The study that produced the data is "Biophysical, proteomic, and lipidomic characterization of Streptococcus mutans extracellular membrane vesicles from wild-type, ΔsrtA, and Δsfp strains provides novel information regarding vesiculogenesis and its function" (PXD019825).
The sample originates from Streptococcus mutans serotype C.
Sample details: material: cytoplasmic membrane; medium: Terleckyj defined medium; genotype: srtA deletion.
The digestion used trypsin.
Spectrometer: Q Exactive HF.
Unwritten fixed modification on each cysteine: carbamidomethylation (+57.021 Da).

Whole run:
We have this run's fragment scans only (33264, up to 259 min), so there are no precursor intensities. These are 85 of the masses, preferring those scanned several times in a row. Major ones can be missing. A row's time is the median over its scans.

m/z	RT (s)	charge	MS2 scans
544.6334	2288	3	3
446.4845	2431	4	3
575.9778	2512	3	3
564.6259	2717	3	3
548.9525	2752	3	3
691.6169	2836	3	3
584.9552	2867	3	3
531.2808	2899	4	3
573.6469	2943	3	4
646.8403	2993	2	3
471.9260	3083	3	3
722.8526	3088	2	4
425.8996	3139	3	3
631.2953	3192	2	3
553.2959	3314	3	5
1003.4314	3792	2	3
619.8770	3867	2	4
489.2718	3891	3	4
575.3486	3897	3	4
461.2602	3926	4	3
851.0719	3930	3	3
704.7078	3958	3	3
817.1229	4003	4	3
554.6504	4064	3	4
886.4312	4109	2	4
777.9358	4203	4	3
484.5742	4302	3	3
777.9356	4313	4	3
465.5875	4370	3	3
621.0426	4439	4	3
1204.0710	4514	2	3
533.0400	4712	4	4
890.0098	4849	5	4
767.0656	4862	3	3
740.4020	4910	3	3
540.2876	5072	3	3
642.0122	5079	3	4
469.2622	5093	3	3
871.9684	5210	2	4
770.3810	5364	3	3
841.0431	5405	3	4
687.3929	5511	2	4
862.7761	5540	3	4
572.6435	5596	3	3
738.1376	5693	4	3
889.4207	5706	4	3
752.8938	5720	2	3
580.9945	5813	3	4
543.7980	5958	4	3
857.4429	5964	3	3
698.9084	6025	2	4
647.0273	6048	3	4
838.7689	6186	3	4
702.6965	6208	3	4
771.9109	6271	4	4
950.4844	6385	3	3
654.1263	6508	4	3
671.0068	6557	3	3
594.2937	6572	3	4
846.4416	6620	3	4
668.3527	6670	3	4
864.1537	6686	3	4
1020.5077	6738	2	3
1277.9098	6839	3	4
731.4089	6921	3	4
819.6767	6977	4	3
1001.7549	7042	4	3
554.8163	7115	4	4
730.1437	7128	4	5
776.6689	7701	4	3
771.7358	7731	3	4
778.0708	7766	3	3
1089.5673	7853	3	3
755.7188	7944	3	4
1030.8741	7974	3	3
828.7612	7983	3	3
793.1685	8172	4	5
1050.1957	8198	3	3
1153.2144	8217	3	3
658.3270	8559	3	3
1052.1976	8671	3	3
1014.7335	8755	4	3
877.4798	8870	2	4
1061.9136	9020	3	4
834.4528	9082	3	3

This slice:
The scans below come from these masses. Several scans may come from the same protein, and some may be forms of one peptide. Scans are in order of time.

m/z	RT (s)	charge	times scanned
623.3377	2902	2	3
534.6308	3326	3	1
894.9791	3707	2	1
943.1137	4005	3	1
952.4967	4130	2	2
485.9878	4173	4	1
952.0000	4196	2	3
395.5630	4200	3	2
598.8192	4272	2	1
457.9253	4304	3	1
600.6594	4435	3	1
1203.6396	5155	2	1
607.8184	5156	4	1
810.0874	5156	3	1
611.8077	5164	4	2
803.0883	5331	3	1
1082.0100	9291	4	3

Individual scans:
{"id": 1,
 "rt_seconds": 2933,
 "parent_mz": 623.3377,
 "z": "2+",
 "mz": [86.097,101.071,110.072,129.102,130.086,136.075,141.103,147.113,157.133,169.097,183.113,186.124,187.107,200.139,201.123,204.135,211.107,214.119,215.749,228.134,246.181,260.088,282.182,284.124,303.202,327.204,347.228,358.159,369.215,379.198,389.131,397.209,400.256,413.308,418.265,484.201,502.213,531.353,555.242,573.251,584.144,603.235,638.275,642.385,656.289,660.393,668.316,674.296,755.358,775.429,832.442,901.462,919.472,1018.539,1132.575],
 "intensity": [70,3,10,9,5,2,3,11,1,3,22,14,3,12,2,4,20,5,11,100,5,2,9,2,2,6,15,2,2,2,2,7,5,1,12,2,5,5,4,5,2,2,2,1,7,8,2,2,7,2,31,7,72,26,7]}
ID: LNVSGDELATVK, 0.99
What each peak is: 86.097 is immonium L/I, 129.102 is y(1)-H2O+, 130.086 is y(1)-NH3+, 147.113 is y(1)+, 169.097 is internal-VS-H2O, 183.113 is internal-TV-H2O, 186.124 is internal-NV-CO, 187.107 is internal-VS, 200.139 is a(2)+, 201.123 is internal-TV, 211.107 is b(2)-NH3+, 214.119 is internal-NV, 228.134 is b(2)+, 246.181 is y(2)+, 260.088 is internal-SGD, 327.204 is b(3)+, 347.228 is y(3)+, 358.159 is internal-DEL, 389.131 is internal-SGDE, 397.209 is b(4)-NH3+, 400.256 is y(4)-H2O+, 418.265 is y(4)+, 531.353 is y(5)+, 642.385 is y(6)-H2O+, 660.393 is y(6)+, 775.429 is y(7)+, 832.442 is y(8)+, 901.462 is y(9)-H2O+, 919.472 is y(9)+, 1018.539 is y(10)+, 1132.575 is y(11)+

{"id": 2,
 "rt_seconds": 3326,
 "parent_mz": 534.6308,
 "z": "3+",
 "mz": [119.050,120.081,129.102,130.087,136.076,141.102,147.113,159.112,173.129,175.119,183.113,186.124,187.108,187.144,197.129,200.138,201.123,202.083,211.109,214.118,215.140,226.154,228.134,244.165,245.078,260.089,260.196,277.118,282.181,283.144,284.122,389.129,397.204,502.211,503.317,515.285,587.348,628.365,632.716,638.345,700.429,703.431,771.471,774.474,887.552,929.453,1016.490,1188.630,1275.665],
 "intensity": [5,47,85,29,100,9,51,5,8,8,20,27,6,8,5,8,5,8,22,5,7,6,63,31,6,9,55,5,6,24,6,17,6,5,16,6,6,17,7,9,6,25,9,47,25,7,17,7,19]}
Relative to scan 1, the neutral mass is about 356.21 Da heavier. The peaks in common include that scan's b(2)+ and y(1)+. Moved by the same mass: scan 1's y(3)+ to 703.431 (y(6)+ here), y(4)+ to 774.474 (y(7)+ here), y(5)+ to 887.552 (y(8)+ here), y(8)+ to 1188.630 (y(11)+ here), y(9)+ to 1275.665 (y(12)+ here).
ID: LNVSGDELATVKN(deam)IK, 0.99
What each peak is: 129.102 is y(1)-H2O+, 130.087 is y(1)-NH3+, 147.113 is y(1)+, 159.112 is internal-VS-CO, 173.129 is internal-TV-CO, 183.113 is internal-TV-H2O, 186.124 is internal-NV-CO, 187.108 is internal-VS, 200.138 is a(2)+, 201.123 is internal-TV, 211.109 is b(2)-NH3+, 214.118 is internal-NV, 228.134 is b(2)+, 245.078 is internal-DE, 260.089 is internal-SGD, 260.196 is y(2)+, 389.129 is internal-SGDE, 397.204 is b(4)-NH3+, 503.317 is y(4)+, 638.345 is y(12)++, 703.431 is y(6)+, 774.474 is y(7)+, 887.552 is y(8)+, 1188.630 is y(11)+, 1275.665 is y(12)+

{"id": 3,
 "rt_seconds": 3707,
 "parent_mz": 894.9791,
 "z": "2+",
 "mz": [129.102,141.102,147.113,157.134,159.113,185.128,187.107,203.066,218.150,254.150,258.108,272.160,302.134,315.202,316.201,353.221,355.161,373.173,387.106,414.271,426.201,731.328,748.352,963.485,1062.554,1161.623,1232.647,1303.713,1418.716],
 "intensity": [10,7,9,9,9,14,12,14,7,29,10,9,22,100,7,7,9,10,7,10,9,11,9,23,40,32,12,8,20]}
ID: LASVDAAVVNNSYAVPAK, 0.99
What each peak is: 129.102 is y(1)-H2O+, 147.113 is y(1)+, 157.134 is a(2)+, 159.113 is internal-SV-CO, 185.128 is b(2)+, 187.107 is internal-SV, 218.150 is y(2)+, 254.150 is b(3)-H2O+, 258.108 is internal-DAA, 272.160 is b(3)+, 302.134 is internal-SVD, 315.202 is y(3)+, 353.221 is b(4)-H2O+, 373.173 is internal-ASVD, 414.271 is y(4)+, 963.485 is y(9)+, 1062.554 is y(10)+, 1161.623 is y(11)+, 1232.647 is y(12)+, 1418.716 is y(14)+

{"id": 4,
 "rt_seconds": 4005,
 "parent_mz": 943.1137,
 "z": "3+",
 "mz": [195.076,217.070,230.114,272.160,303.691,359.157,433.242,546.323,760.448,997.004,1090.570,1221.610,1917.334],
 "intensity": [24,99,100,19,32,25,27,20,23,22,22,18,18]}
ID: TQEFDSQPSETDKLMTNDTIIASQK, 0.90
What each peak is: 230.114 is b(2)+, 272.160 is internal-IAS, 359.157 is b(3)+, 433.242 is y(4)+, 546.323 is y(5)+, 760.448 is y(7)+, 1090.570 is y(10)+, 1221.610 is y(11)+

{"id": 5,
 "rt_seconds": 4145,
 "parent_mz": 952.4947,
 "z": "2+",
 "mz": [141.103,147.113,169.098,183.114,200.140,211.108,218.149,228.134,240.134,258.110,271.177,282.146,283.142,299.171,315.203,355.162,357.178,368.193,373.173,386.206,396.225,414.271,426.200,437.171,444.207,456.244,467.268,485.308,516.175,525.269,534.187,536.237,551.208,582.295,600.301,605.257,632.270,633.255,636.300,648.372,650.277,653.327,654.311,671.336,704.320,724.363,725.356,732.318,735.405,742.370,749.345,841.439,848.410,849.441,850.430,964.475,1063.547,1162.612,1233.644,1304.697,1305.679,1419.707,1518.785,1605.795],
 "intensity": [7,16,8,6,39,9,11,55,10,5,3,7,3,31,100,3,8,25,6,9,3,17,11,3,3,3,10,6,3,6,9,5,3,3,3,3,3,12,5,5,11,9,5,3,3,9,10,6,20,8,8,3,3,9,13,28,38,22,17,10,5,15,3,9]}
Against scan 3, this peptide measures about 115.03 Da heavier. Shared peaks include scan 3's y(1)+, y(2)+, y(3)+ and y(4)+.
ID: NLASVDAAVVNN(deam)SYAVPAK, 0.80; else NLASVDAAVVN(deam)NSYAVPAK, 0.20
What each peak is, taking the likeliest candidate: 141.103 is internal-PA-CO, 147.113 is y(1)+, 169.098 is internal-PA, 200.140 is a(2)+, 211.108 is b(2)-NH3+, 218.149 is y(2)+, 228.134 is b(2)+, 258.110 is internal-DAA, 271.177 is a(3)+, 282.146 is b(3)-NH3+, 299.171 is b(3)+, 315.203 is y(3)+, 357.178 is internal-VDAA, 368.193 is b(4)-H2O+, 373.173 is internal-ASVD, 386.206 is b(4)+, 414.271 is y(4)+, 485.308 is y(5)+, 582.295 is b(6)-H2O+, 600.301 is b(6)+, 648.372 is y(6)+, 653.327 is b(7)-H2O+, 654.311 is b(7)-NH3+, 671.336 is b(7)+, 724.363 is b(8)-H2O+, 735.405 is y(7)+, 742.370 is b(8)+, 841.439 is b(9)+, 850.430 is y(8)+, 964.475 is y(9)+, 1063.547 is y(10)+, 1162.612 is y(11)+, 1233.644 is y(12)+, 1304.697 is y(13)+, 1419.707 is y(14)+, 1518.785 is y(15)+, 1605.795 is y(16)+

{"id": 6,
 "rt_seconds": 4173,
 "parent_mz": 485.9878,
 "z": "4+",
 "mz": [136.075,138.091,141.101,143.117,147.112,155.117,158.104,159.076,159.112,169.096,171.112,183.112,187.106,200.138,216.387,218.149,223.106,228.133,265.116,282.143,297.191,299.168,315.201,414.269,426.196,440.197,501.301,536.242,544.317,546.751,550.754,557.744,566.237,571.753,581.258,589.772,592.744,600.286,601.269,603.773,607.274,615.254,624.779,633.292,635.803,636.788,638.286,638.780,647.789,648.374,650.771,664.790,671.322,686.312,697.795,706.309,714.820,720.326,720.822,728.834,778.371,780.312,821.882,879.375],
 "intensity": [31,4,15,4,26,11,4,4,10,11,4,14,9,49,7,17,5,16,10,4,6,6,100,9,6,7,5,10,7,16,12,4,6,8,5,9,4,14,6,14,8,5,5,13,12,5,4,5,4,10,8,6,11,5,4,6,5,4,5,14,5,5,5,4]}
ID: not identified

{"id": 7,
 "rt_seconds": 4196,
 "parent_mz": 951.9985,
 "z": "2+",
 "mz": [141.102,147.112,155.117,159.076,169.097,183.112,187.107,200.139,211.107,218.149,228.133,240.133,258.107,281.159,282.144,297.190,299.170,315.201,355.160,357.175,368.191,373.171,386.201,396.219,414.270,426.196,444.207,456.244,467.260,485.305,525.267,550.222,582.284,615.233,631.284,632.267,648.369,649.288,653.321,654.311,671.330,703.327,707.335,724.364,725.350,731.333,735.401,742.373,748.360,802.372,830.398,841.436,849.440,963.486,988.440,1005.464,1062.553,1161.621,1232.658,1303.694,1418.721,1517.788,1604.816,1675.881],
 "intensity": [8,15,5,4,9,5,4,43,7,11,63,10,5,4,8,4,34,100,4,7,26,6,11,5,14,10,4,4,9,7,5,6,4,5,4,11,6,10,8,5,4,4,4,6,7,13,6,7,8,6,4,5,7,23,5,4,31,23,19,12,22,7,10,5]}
Relative to scan 3, the neutral mass is about 114.04 Da heavier. The peaks in common include that scan's y(2)+, y(3)+, y(4)+, y(9)+, y(10)+, y(11)+, y(12)+ and y(14)+. Moved by the same mass: scan 3's b(2)+ to 299.170 (b(3)+ here), b(3)+ to 386.201 (b(4)+ here).
ID: NLASVDAAVVNNSYAVPAK, 0.99
What each peak is: 141.102 is internal-PA-CO, 147.112 is y(1)+, 159.076 is internal-AS, 169.097 is internal-PA, 187.107 is internal-SV, 200.139 is a(2)+, 211.107 is b(2)-NH3+, 218.149 is y(2)+, 228.133 is b(2)+, 258.107 is internal-DAA, 281.159 is b(3)-H2O+, 282.144 is b(3)-NH3+, 297.190 is y(3)-H2O+, 299.170 is b(3)+, 315.201 is y(3)+, 357.175 is internal-VDAA, 368.191 is b(4)-H2O+, 373.171 is internal-ASVD, 386.201 is b(4)+, 414.270 is y(4)+, 467.260 is b(5)-H2O+, 485.305 is y(5)+, 582.284 is b(6)-H2O+, 648.369 is y(6)+, 653.321 is b(7)-H2O+, 654.311 is b(7)-NH3+, 671.330 is b(7)+, 724.364 is b(8)-H2O+, 725.350 is b(8)-NH3+, 735.401 is y(7)+, 742.373 is b(8)+, 841.436 is b(9)+, 849.440 is y(8)+, 963.486 is y(9)+, 1062.553 is y(10)+, 1161.621 is y(11)+, 1232.658 is y(12)+, 1303.694 is y(13)+, 1418.721 is y(14)+, 1517.788 is y(15)+, 1604.816 is y(16)+

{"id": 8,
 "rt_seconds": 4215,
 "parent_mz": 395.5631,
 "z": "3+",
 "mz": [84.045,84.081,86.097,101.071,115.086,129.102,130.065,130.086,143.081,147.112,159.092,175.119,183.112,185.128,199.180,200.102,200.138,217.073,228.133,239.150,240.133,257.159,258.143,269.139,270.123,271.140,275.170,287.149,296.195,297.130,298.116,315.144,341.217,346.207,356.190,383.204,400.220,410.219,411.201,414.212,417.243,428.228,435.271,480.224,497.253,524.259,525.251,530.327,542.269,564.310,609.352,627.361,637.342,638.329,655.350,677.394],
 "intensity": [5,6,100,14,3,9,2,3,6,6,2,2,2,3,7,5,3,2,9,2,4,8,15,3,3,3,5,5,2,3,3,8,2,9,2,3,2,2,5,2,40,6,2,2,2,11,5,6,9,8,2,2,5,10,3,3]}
ID: QWINIIAAQK, 0.99
What each peak is: 84.045 is immonium Q-NH3, 84.081 is immonium K-NH3, 86.097 is immonium L/I, 101.071 is a(1)+, 115.086 is internal-AA-CO, 129.102 is y(1)-H2O+, 130.086 is y(1)-NH3+, 143.081 is internal-AA, 147.112 is y(1)+, 159.092 is immonium W, 185.128 is internal-IA, 200.102 is internal-AQ, 200.138 is internal-IN-CO, 228.133 is internal-IN, 257.159 is y(2)-H2O+, 258.143 is y(2)-NH3+, 271.140 is internal-AAQ, 275.170 is y(2)+, 287.149 is a(2)+, 297.130 is b(2)-H2O+, 298.116 is b(2)-NH3+, 315.144 is b(2)+, 341.217 is internal-INI, 346.207 is y(3)+, 400.220 is y(4)-NH3+, 410.219 is b(3)-H2O+, 411.201 is b(3)-NH3+, 414.212 is internal-WIN, 417.243 is y(4)+, 428.228 is b(3)+, 524.259 is b(4)-H2O+, 530.327 is y(5)+, 542.269 is b(4)+, 627.361 is a(5)+, 637.342 is b(5)-H2O+, 638.329 is b(5)-NH3+, 655.350 is b(5)+

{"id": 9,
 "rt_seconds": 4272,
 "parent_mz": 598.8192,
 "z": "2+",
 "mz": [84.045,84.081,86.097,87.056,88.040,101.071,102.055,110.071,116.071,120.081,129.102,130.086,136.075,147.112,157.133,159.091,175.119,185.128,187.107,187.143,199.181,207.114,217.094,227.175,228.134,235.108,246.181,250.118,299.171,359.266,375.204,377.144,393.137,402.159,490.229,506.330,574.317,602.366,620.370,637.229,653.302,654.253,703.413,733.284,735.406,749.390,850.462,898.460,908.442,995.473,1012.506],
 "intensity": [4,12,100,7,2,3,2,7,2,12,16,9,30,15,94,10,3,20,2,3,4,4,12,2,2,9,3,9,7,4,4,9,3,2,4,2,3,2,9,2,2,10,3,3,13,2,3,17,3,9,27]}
ID: AINYDNFLVK, 0.99
What each peak is: 84.081 is immonium K-NH3, 86.097 is immonium L/I, 87.056 is immonium N, 88.040 is immonium D, 120.081 is immonium F, 129.102 is y(1)-H2O+, 130.086 is y(1)-NH3+, 136.075 is immonium Y, 147.112 is y(1)+, 157.133 is a(2)+, 185.128 is b(2)+, 228.134 is internal-IN, 246.181 is y(2)+, 299.171 is b(3)+, 359.266 is y(3)+, 375.204 is internal-NFL, 377.144 is internal-DNF, 393.137 is internal-NYD, 490.229 is internal-DNFL, 506.330 is y(4)+, 620.370 is y(5)+, 735.406 is y(6)+, 898.460 is y(7)+, 995.473 is y(8)-NH3+, 1012.506 is y(8)+

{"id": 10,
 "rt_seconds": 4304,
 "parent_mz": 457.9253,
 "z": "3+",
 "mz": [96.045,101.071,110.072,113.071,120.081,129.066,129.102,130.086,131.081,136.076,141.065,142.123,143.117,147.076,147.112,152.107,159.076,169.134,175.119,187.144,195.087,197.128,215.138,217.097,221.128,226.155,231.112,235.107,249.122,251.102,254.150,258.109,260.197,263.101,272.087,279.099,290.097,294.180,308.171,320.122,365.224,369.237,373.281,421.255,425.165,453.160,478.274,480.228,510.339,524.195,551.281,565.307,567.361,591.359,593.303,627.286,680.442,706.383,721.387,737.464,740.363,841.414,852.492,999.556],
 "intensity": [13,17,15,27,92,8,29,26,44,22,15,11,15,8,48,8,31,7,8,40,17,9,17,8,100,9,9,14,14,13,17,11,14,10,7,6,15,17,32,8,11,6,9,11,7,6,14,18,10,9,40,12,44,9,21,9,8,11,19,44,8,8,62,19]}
ID: unidentified
Part of the spectrum fits: GTLTFNGIGHIIK (3+, m/z 457.60): 147.112 is y(1)+, 159.076 is b(2)+, 260.197 is y(2)+, 373.281 is y(3)+, 510.339 is y(4)+, 567.361 is y(5)+, 680.442 is y(6)+, 737.464 is y(7)+

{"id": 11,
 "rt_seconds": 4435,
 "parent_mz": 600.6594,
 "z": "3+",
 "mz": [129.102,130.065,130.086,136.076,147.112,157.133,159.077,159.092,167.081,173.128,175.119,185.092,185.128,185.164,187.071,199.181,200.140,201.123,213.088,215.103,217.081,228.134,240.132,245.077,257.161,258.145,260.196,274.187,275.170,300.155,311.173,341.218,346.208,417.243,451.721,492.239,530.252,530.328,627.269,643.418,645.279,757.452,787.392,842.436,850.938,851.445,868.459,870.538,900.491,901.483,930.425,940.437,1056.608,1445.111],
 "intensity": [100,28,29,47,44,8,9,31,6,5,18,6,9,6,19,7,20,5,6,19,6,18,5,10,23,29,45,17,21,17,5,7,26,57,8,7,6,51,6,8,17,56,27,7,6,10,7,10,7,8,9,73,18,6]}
Against scan 8, the neutral mass is about 615.29 Da heavier. Shared peaks include that scan's y(1)+, y(2)+, y(3)+, y(4)+ and y(5)+. Shifted by that mass: scan 8's b(2)+ to 930.425 (b(8)+ here).
ID: VN(deam)EGSKQWINIIAAQK, 0.98
What each peak is: 129.102 is y(1)-H2O+, 130.086 is y(1)-NH3+, 147.112 is y(1)+, 159.092 is immonium W, 215.103 is b(2)+, 257.161 is y(2)-H2O+, 258.145 is y(2)-NH3+, 275.170 is y(2)+, 341.218 is internal-INI, 346.208 is y(3)+, 417.243 is y(4)+, 530.328 is y(5)+, 643.418 is y(6)+, 757.452 is y(7)+, 842.436 is y(15)-NH3++, 850.938 is y(15)++, 851.445 is y(15)++ isotope, 870.538 is y(8)+, 930.425 is b(8)+, 1056.608 is y(9)+

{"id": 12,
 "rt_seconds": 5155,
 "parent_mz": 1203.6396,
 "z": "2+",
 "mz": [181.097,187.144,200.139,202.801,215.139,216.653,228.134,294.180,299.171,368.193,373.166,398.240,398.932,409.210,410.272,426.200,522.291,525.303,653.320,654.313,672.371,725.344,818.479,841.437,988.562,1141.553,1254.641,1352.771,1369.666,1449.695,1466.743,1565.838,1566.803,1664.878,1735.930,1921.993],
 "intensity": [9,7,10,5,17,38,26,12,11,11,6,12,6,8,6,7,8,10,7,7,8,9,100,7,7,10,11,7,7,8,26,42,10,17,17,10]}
Against scan 7, this peptide measures about 503.28 Da heavier. Shared peaks include that scan's b(2)+, b(3)+ and b(9)+. Shifted by that mass: that scan's y(3)+ to 818.479 (y(7)+ here), y(9)+ to 1466.743 (y(13)+ here), y(10)+ to 1565.838 (y(14)+ here), y(11)+ to 1664.878 (y(15)+ here), y(12)+ to 1735.930 (y(16)+ here).
ID: NLASVDAAVVNNSYAVPAKIDFK, 0.99
What each peak is: 200.139 is a(2)+, 228.134 is b(2)+, 294.180 is y(2)+, 299.171 is b(3)+, 368.193 is b(4)-H2O+, 409.210 is y(3)+, 410.272 is internal-PAKI, 522.291 is y(4)+, 525.303 is internal-PAKID, 653.320 is b(7)-H2O+, 654.313 is b(7)-NH3+, 672.371 is internal-PAKIDF, 725.344 is b(8)-NH3+, 818.479 is y(7)+, 841.437 is b(9)+, 1466.743 is y(13)+, 1565.838 is y(14)+, 1664.878 is y(15)+, 1735.930 is y(16)+, 1921.993 is y(18)+

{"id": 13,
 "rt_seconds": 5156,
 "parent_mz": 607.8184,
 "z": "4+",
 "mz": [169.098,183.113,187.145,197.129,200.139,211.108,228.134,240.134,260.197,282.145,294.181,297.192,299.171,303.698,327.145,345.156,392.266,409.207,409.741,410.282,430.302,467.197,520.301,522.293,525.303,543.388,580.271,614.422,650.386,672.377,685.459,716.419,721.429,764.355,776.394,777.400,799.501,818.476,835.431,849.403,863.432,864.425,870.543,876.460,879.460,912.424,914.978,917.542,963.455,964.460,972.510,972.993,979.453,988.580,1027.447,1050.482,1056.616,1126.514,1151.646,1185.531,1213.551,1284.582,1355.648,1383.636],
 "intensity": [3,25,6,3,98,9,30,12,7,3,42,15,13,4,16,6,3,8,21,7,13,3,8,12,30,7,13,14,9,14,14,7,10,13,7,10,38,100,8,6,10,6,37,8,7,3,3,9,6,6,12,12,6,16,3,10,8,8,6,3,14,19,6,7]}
ID: no peptide assigned

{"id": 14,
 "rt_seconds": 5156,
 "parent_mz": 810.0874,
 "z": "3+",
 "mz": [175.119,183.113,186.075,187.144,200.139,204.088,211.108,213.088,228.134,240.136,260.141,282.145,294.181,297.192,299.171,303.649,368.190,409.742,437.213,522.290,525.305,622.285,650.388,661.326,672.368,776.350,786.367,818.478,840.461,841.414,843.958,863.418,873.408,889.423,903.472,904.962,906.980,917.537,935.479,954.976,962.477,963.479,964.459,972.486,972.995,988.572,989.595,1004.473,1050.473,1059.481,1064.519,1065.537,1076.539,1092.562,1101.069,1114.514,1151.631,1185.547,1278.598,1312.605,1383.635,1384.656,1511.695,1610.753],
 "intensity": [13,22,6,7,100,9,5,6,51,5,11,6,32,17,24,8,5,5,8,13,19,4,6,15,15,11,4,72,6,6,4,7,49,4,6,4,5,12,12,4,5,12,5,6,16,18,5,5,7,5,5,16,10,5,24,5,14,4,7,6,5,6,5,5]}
Relative to scan 12, this peptide measures about 21.98 Da heavier. The peaks in common include scan 12's b(2)+, b(3)+, y(2)+, y(4)+ and y(7)+. Moved by the same mass: scan 12's b(9)+ to 863.418.
ID: NLASVDAAVVNNSYAVPAKIDFK with a sodium ion in place of a proton (+21.982 Da) (unlocalised), 0.90
What each peak is: 200.139 is a(2)+, 211.108 is b(2)-NH3+, 228.134 is b(2)+, 282.145 is b(3)-NH3+, 294.181 is y(2)+, 297.192 is internal-PAK, 299.171 is b(3)+, 368.190 is b(4)-H2O+, 409.742 is y(7)++, 522.290 is y(4)+, 525.305 is internal-PAKID, 622.285 is b(6)+, 650.388 is y(5)+, 672.368 is internal-PAKIDF, 818.478 is y(7)+, 863.418 is b(9)+, 917.537 is y(8)+, 962.477 is b(10)+, 963.479 is y(18)-H2O++, 972.486 is y(18)++, 988.572 is y(9)+, 1065.537 is y(20)++, 1076.539 is b(11)+, 1092.562 is y(21)-NH3++, 1101.069 is y(21)++, 1151.631 is y(10)+, 1511.695 is b(15)+, 1610.753 is b(16)+

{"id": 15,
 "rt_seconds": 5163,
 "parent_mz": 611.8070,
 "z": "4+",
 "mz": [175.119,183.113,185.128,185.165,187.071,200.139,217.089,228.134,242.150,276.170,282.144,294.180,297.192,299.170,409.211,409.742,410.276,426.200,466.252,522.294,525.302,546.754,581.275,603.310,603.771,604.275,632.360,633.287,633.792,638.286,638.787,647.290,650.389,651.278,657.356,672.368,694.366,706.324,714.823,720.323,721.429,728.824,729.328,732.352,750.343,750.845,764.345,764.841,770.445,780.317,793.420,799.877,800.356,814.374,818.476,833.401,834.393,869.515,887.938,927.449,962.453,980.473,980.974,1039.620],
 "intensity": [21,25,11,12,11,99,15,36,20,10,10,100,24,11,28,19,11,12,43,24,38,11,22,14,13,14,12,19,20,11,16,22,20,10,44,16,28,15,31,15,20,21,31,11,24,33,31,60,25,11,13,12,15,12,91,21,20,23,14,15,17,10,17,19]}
ID: NLASVDAAVVNNSYAVPAKIDFK plus a calcium ion in place of two protons (+37.947 Da), site not determined, 0.40; else another sequence or form, 0.60
What each peak is: 200.139 is a(2)+, 228.134 is b(2)+, 242.150 is internal-AAV, 276.170 is y(2)-H2O+, 282.144 is b(3)-NH3+, 294.180 is y(2)+, 297.192 is internal-PAK, 299.170 is b(3)+, 409.211 is y(3)+, 409.742 is y(7)++, 410.276 is internal-PAKI, 522.294 is y(4)+, 525.302 is internal-PAKID, 650.389 is y(5)+, 672.368 is internal-PAKIDF, 721.429 is y(6)+, 780.317 is b(8)+, 818.476 is y(7)+, 980.473 is y(18)++, 980.974 is y(18)++ isotope

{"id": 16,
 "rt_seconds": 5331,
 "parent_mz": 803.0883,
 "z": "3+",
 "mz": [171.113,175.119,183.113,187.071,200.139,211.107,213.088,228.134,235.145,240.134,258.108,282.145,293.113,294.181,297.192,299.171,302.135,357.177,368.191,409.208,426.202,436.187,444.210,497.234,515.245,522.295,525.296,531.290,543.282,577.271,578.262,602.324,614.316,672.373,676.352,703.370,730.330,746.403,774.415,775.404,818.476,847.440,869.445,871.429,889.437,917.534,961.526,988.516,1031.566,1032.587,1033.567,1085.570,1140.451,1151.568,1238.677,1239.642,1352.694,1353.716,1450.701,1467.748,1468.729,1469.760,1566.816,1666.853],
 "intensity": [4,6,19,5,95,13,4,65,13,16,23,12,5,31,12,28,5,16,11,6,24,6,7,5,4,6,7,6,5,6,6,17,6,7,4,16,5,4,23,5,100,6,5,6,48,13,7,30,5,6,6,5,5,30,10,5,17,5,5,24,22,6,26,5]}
Relative to scan 12, this peptide measures about 0.98 Da heavier. Shared peaks include scan 12's b(2)+, b(3)+, y(2)+, y(3)+, y(4)+ and y(7)+. Shifted by that mass: that scan's y(13)+ to 1467.748, y(14)+ to 1566.816.
ID: NLASVDAAVVNN(deam)SYAVPAKIDFK, 0.85; else NLASVDAAVVN(deam)NSYAVPAKIDFK, 0.10
What each peak is, taking the likeliest candidate: 171.113 is internal-AV, 187.071 is internal-DA, 200.139 is a(2)+, 211.107 is b(2)-NH3+, 228.134 is b(2)+, 258.108 is internal-DAA, 282.145 is b(3)-NH3+, 294.181 is y(2)+, 297.192 is internal-PAK, 299.171 is b(3)+, 302.135 is internal-SVD, 357.177 is internal-VDAA, 368.191 is b(4)-H2O+, 409.208 is y(3)+, 522.295 is y(4)+, 672.373 is internal-PAKIDF, 775.404 is y(14)-NH3++, 818.476 is y(7)+, 1151.568 is b(12)-H2O+, 1238.677 is y(11)+, 1353.716 is y(12)+, 1467.748 is y(13)+, 1566.816 is y(14)+

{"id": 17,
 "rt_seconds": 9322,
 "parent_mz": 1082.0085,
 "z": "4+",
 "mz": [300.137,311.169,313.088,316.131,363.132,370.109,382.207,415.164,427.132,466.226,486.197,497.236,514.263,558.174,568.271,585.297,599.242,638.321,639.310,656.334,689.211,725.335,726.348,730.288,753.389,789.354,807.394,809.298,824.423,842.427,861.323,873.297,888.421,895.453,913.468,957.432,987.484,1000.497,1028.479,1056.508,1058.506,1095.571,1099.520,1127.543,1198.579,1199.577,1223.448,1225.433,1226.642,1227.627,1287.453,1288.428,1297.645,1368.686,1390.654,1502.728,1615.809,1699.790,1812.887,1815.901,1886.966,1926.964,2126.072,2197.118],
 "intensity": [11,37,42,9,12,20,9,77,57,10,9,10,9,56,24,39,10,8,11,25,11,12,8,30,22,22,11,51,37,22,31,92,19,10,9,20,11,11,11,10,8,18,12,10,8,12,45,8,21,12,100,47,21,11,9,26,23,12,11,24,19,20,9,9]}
ID: unknown

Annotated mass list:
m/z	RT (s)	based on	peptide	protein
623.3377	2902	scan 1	LNVSGDELATVK	Lipoprotein (A0AAX1K2N1)
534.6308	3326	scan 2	LNVSGDELATVKN(deam)IK	Lipoprotein (A0AAX1K2N1)
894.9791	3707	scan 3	LASVDAAVVNNSYAVPAK	Lipoprotein (A0AAX1K2N1)
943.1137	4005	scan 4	TQEFDSQPSETDKLMTNDTIIASQK	ddl
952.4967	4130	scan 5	NLASVDAAVVNN(deam)SYAVPAK (site uncertain)	Lipoprotein (A0AAX1K2N1)
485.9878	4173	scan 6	no label	-
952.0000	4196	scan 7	NLASVDAAVVNNSYAVPAK	Lipoprotein (A0AAX1K2N1)
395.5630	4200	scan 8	QWINIIAAQK	Lipoprotein (A0AAX1K2N1)
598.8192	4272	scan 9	AINYDNFLVK	ddl
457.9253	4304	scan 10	no label	-
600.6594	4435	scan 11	VN(deam)EGSKQWINIIAAQK	Lipoprotein (A0AAX1K2N1)
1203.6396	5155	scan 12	NLASVDAAVVNNSYAVPAKIDFK	Lipoprotein (A0AAX1K2N1)
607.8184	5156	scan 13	no label	-
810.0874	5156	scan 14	NLASVDAAVVNNSYAVPAKIDFK with a sodium ion in place of a proton (+21.982 Da) (unlocalised)	Lipoprotein (A0AAX1K2N1)
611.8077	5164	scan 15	NLASVDAAVVNNSYAVPAKIDFK + a calcium ion in place of two protons (+37.947 Da) (site open) (only a guess)	Lipoprotein (A0AAX1K2N1), if the peptide is right
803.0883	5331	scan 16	NLASVDAAVVNN(deam)SYAVPAKIDFK (site uncertain)	Lipoprotein (A0AAX1K2N1)
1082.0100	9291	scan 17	no label	-

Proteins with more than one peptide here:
- Scans 1, 2, 3, 5, 7, 8, 11, 12, 14 and 16: 7 peptides of Lipoprotein (IGS65_008920, A0AAX1K2N1). These scans cover residues 163-177, 196-218 and 226-241 of its 280 residues. Scan 15 may belong here too.
- Scans 4 and 9: 2 peptides of D-alanine--D-alanine ligase (ddl, P95803). These scans cover residues 30-39 and 52-76 of its 349 residues.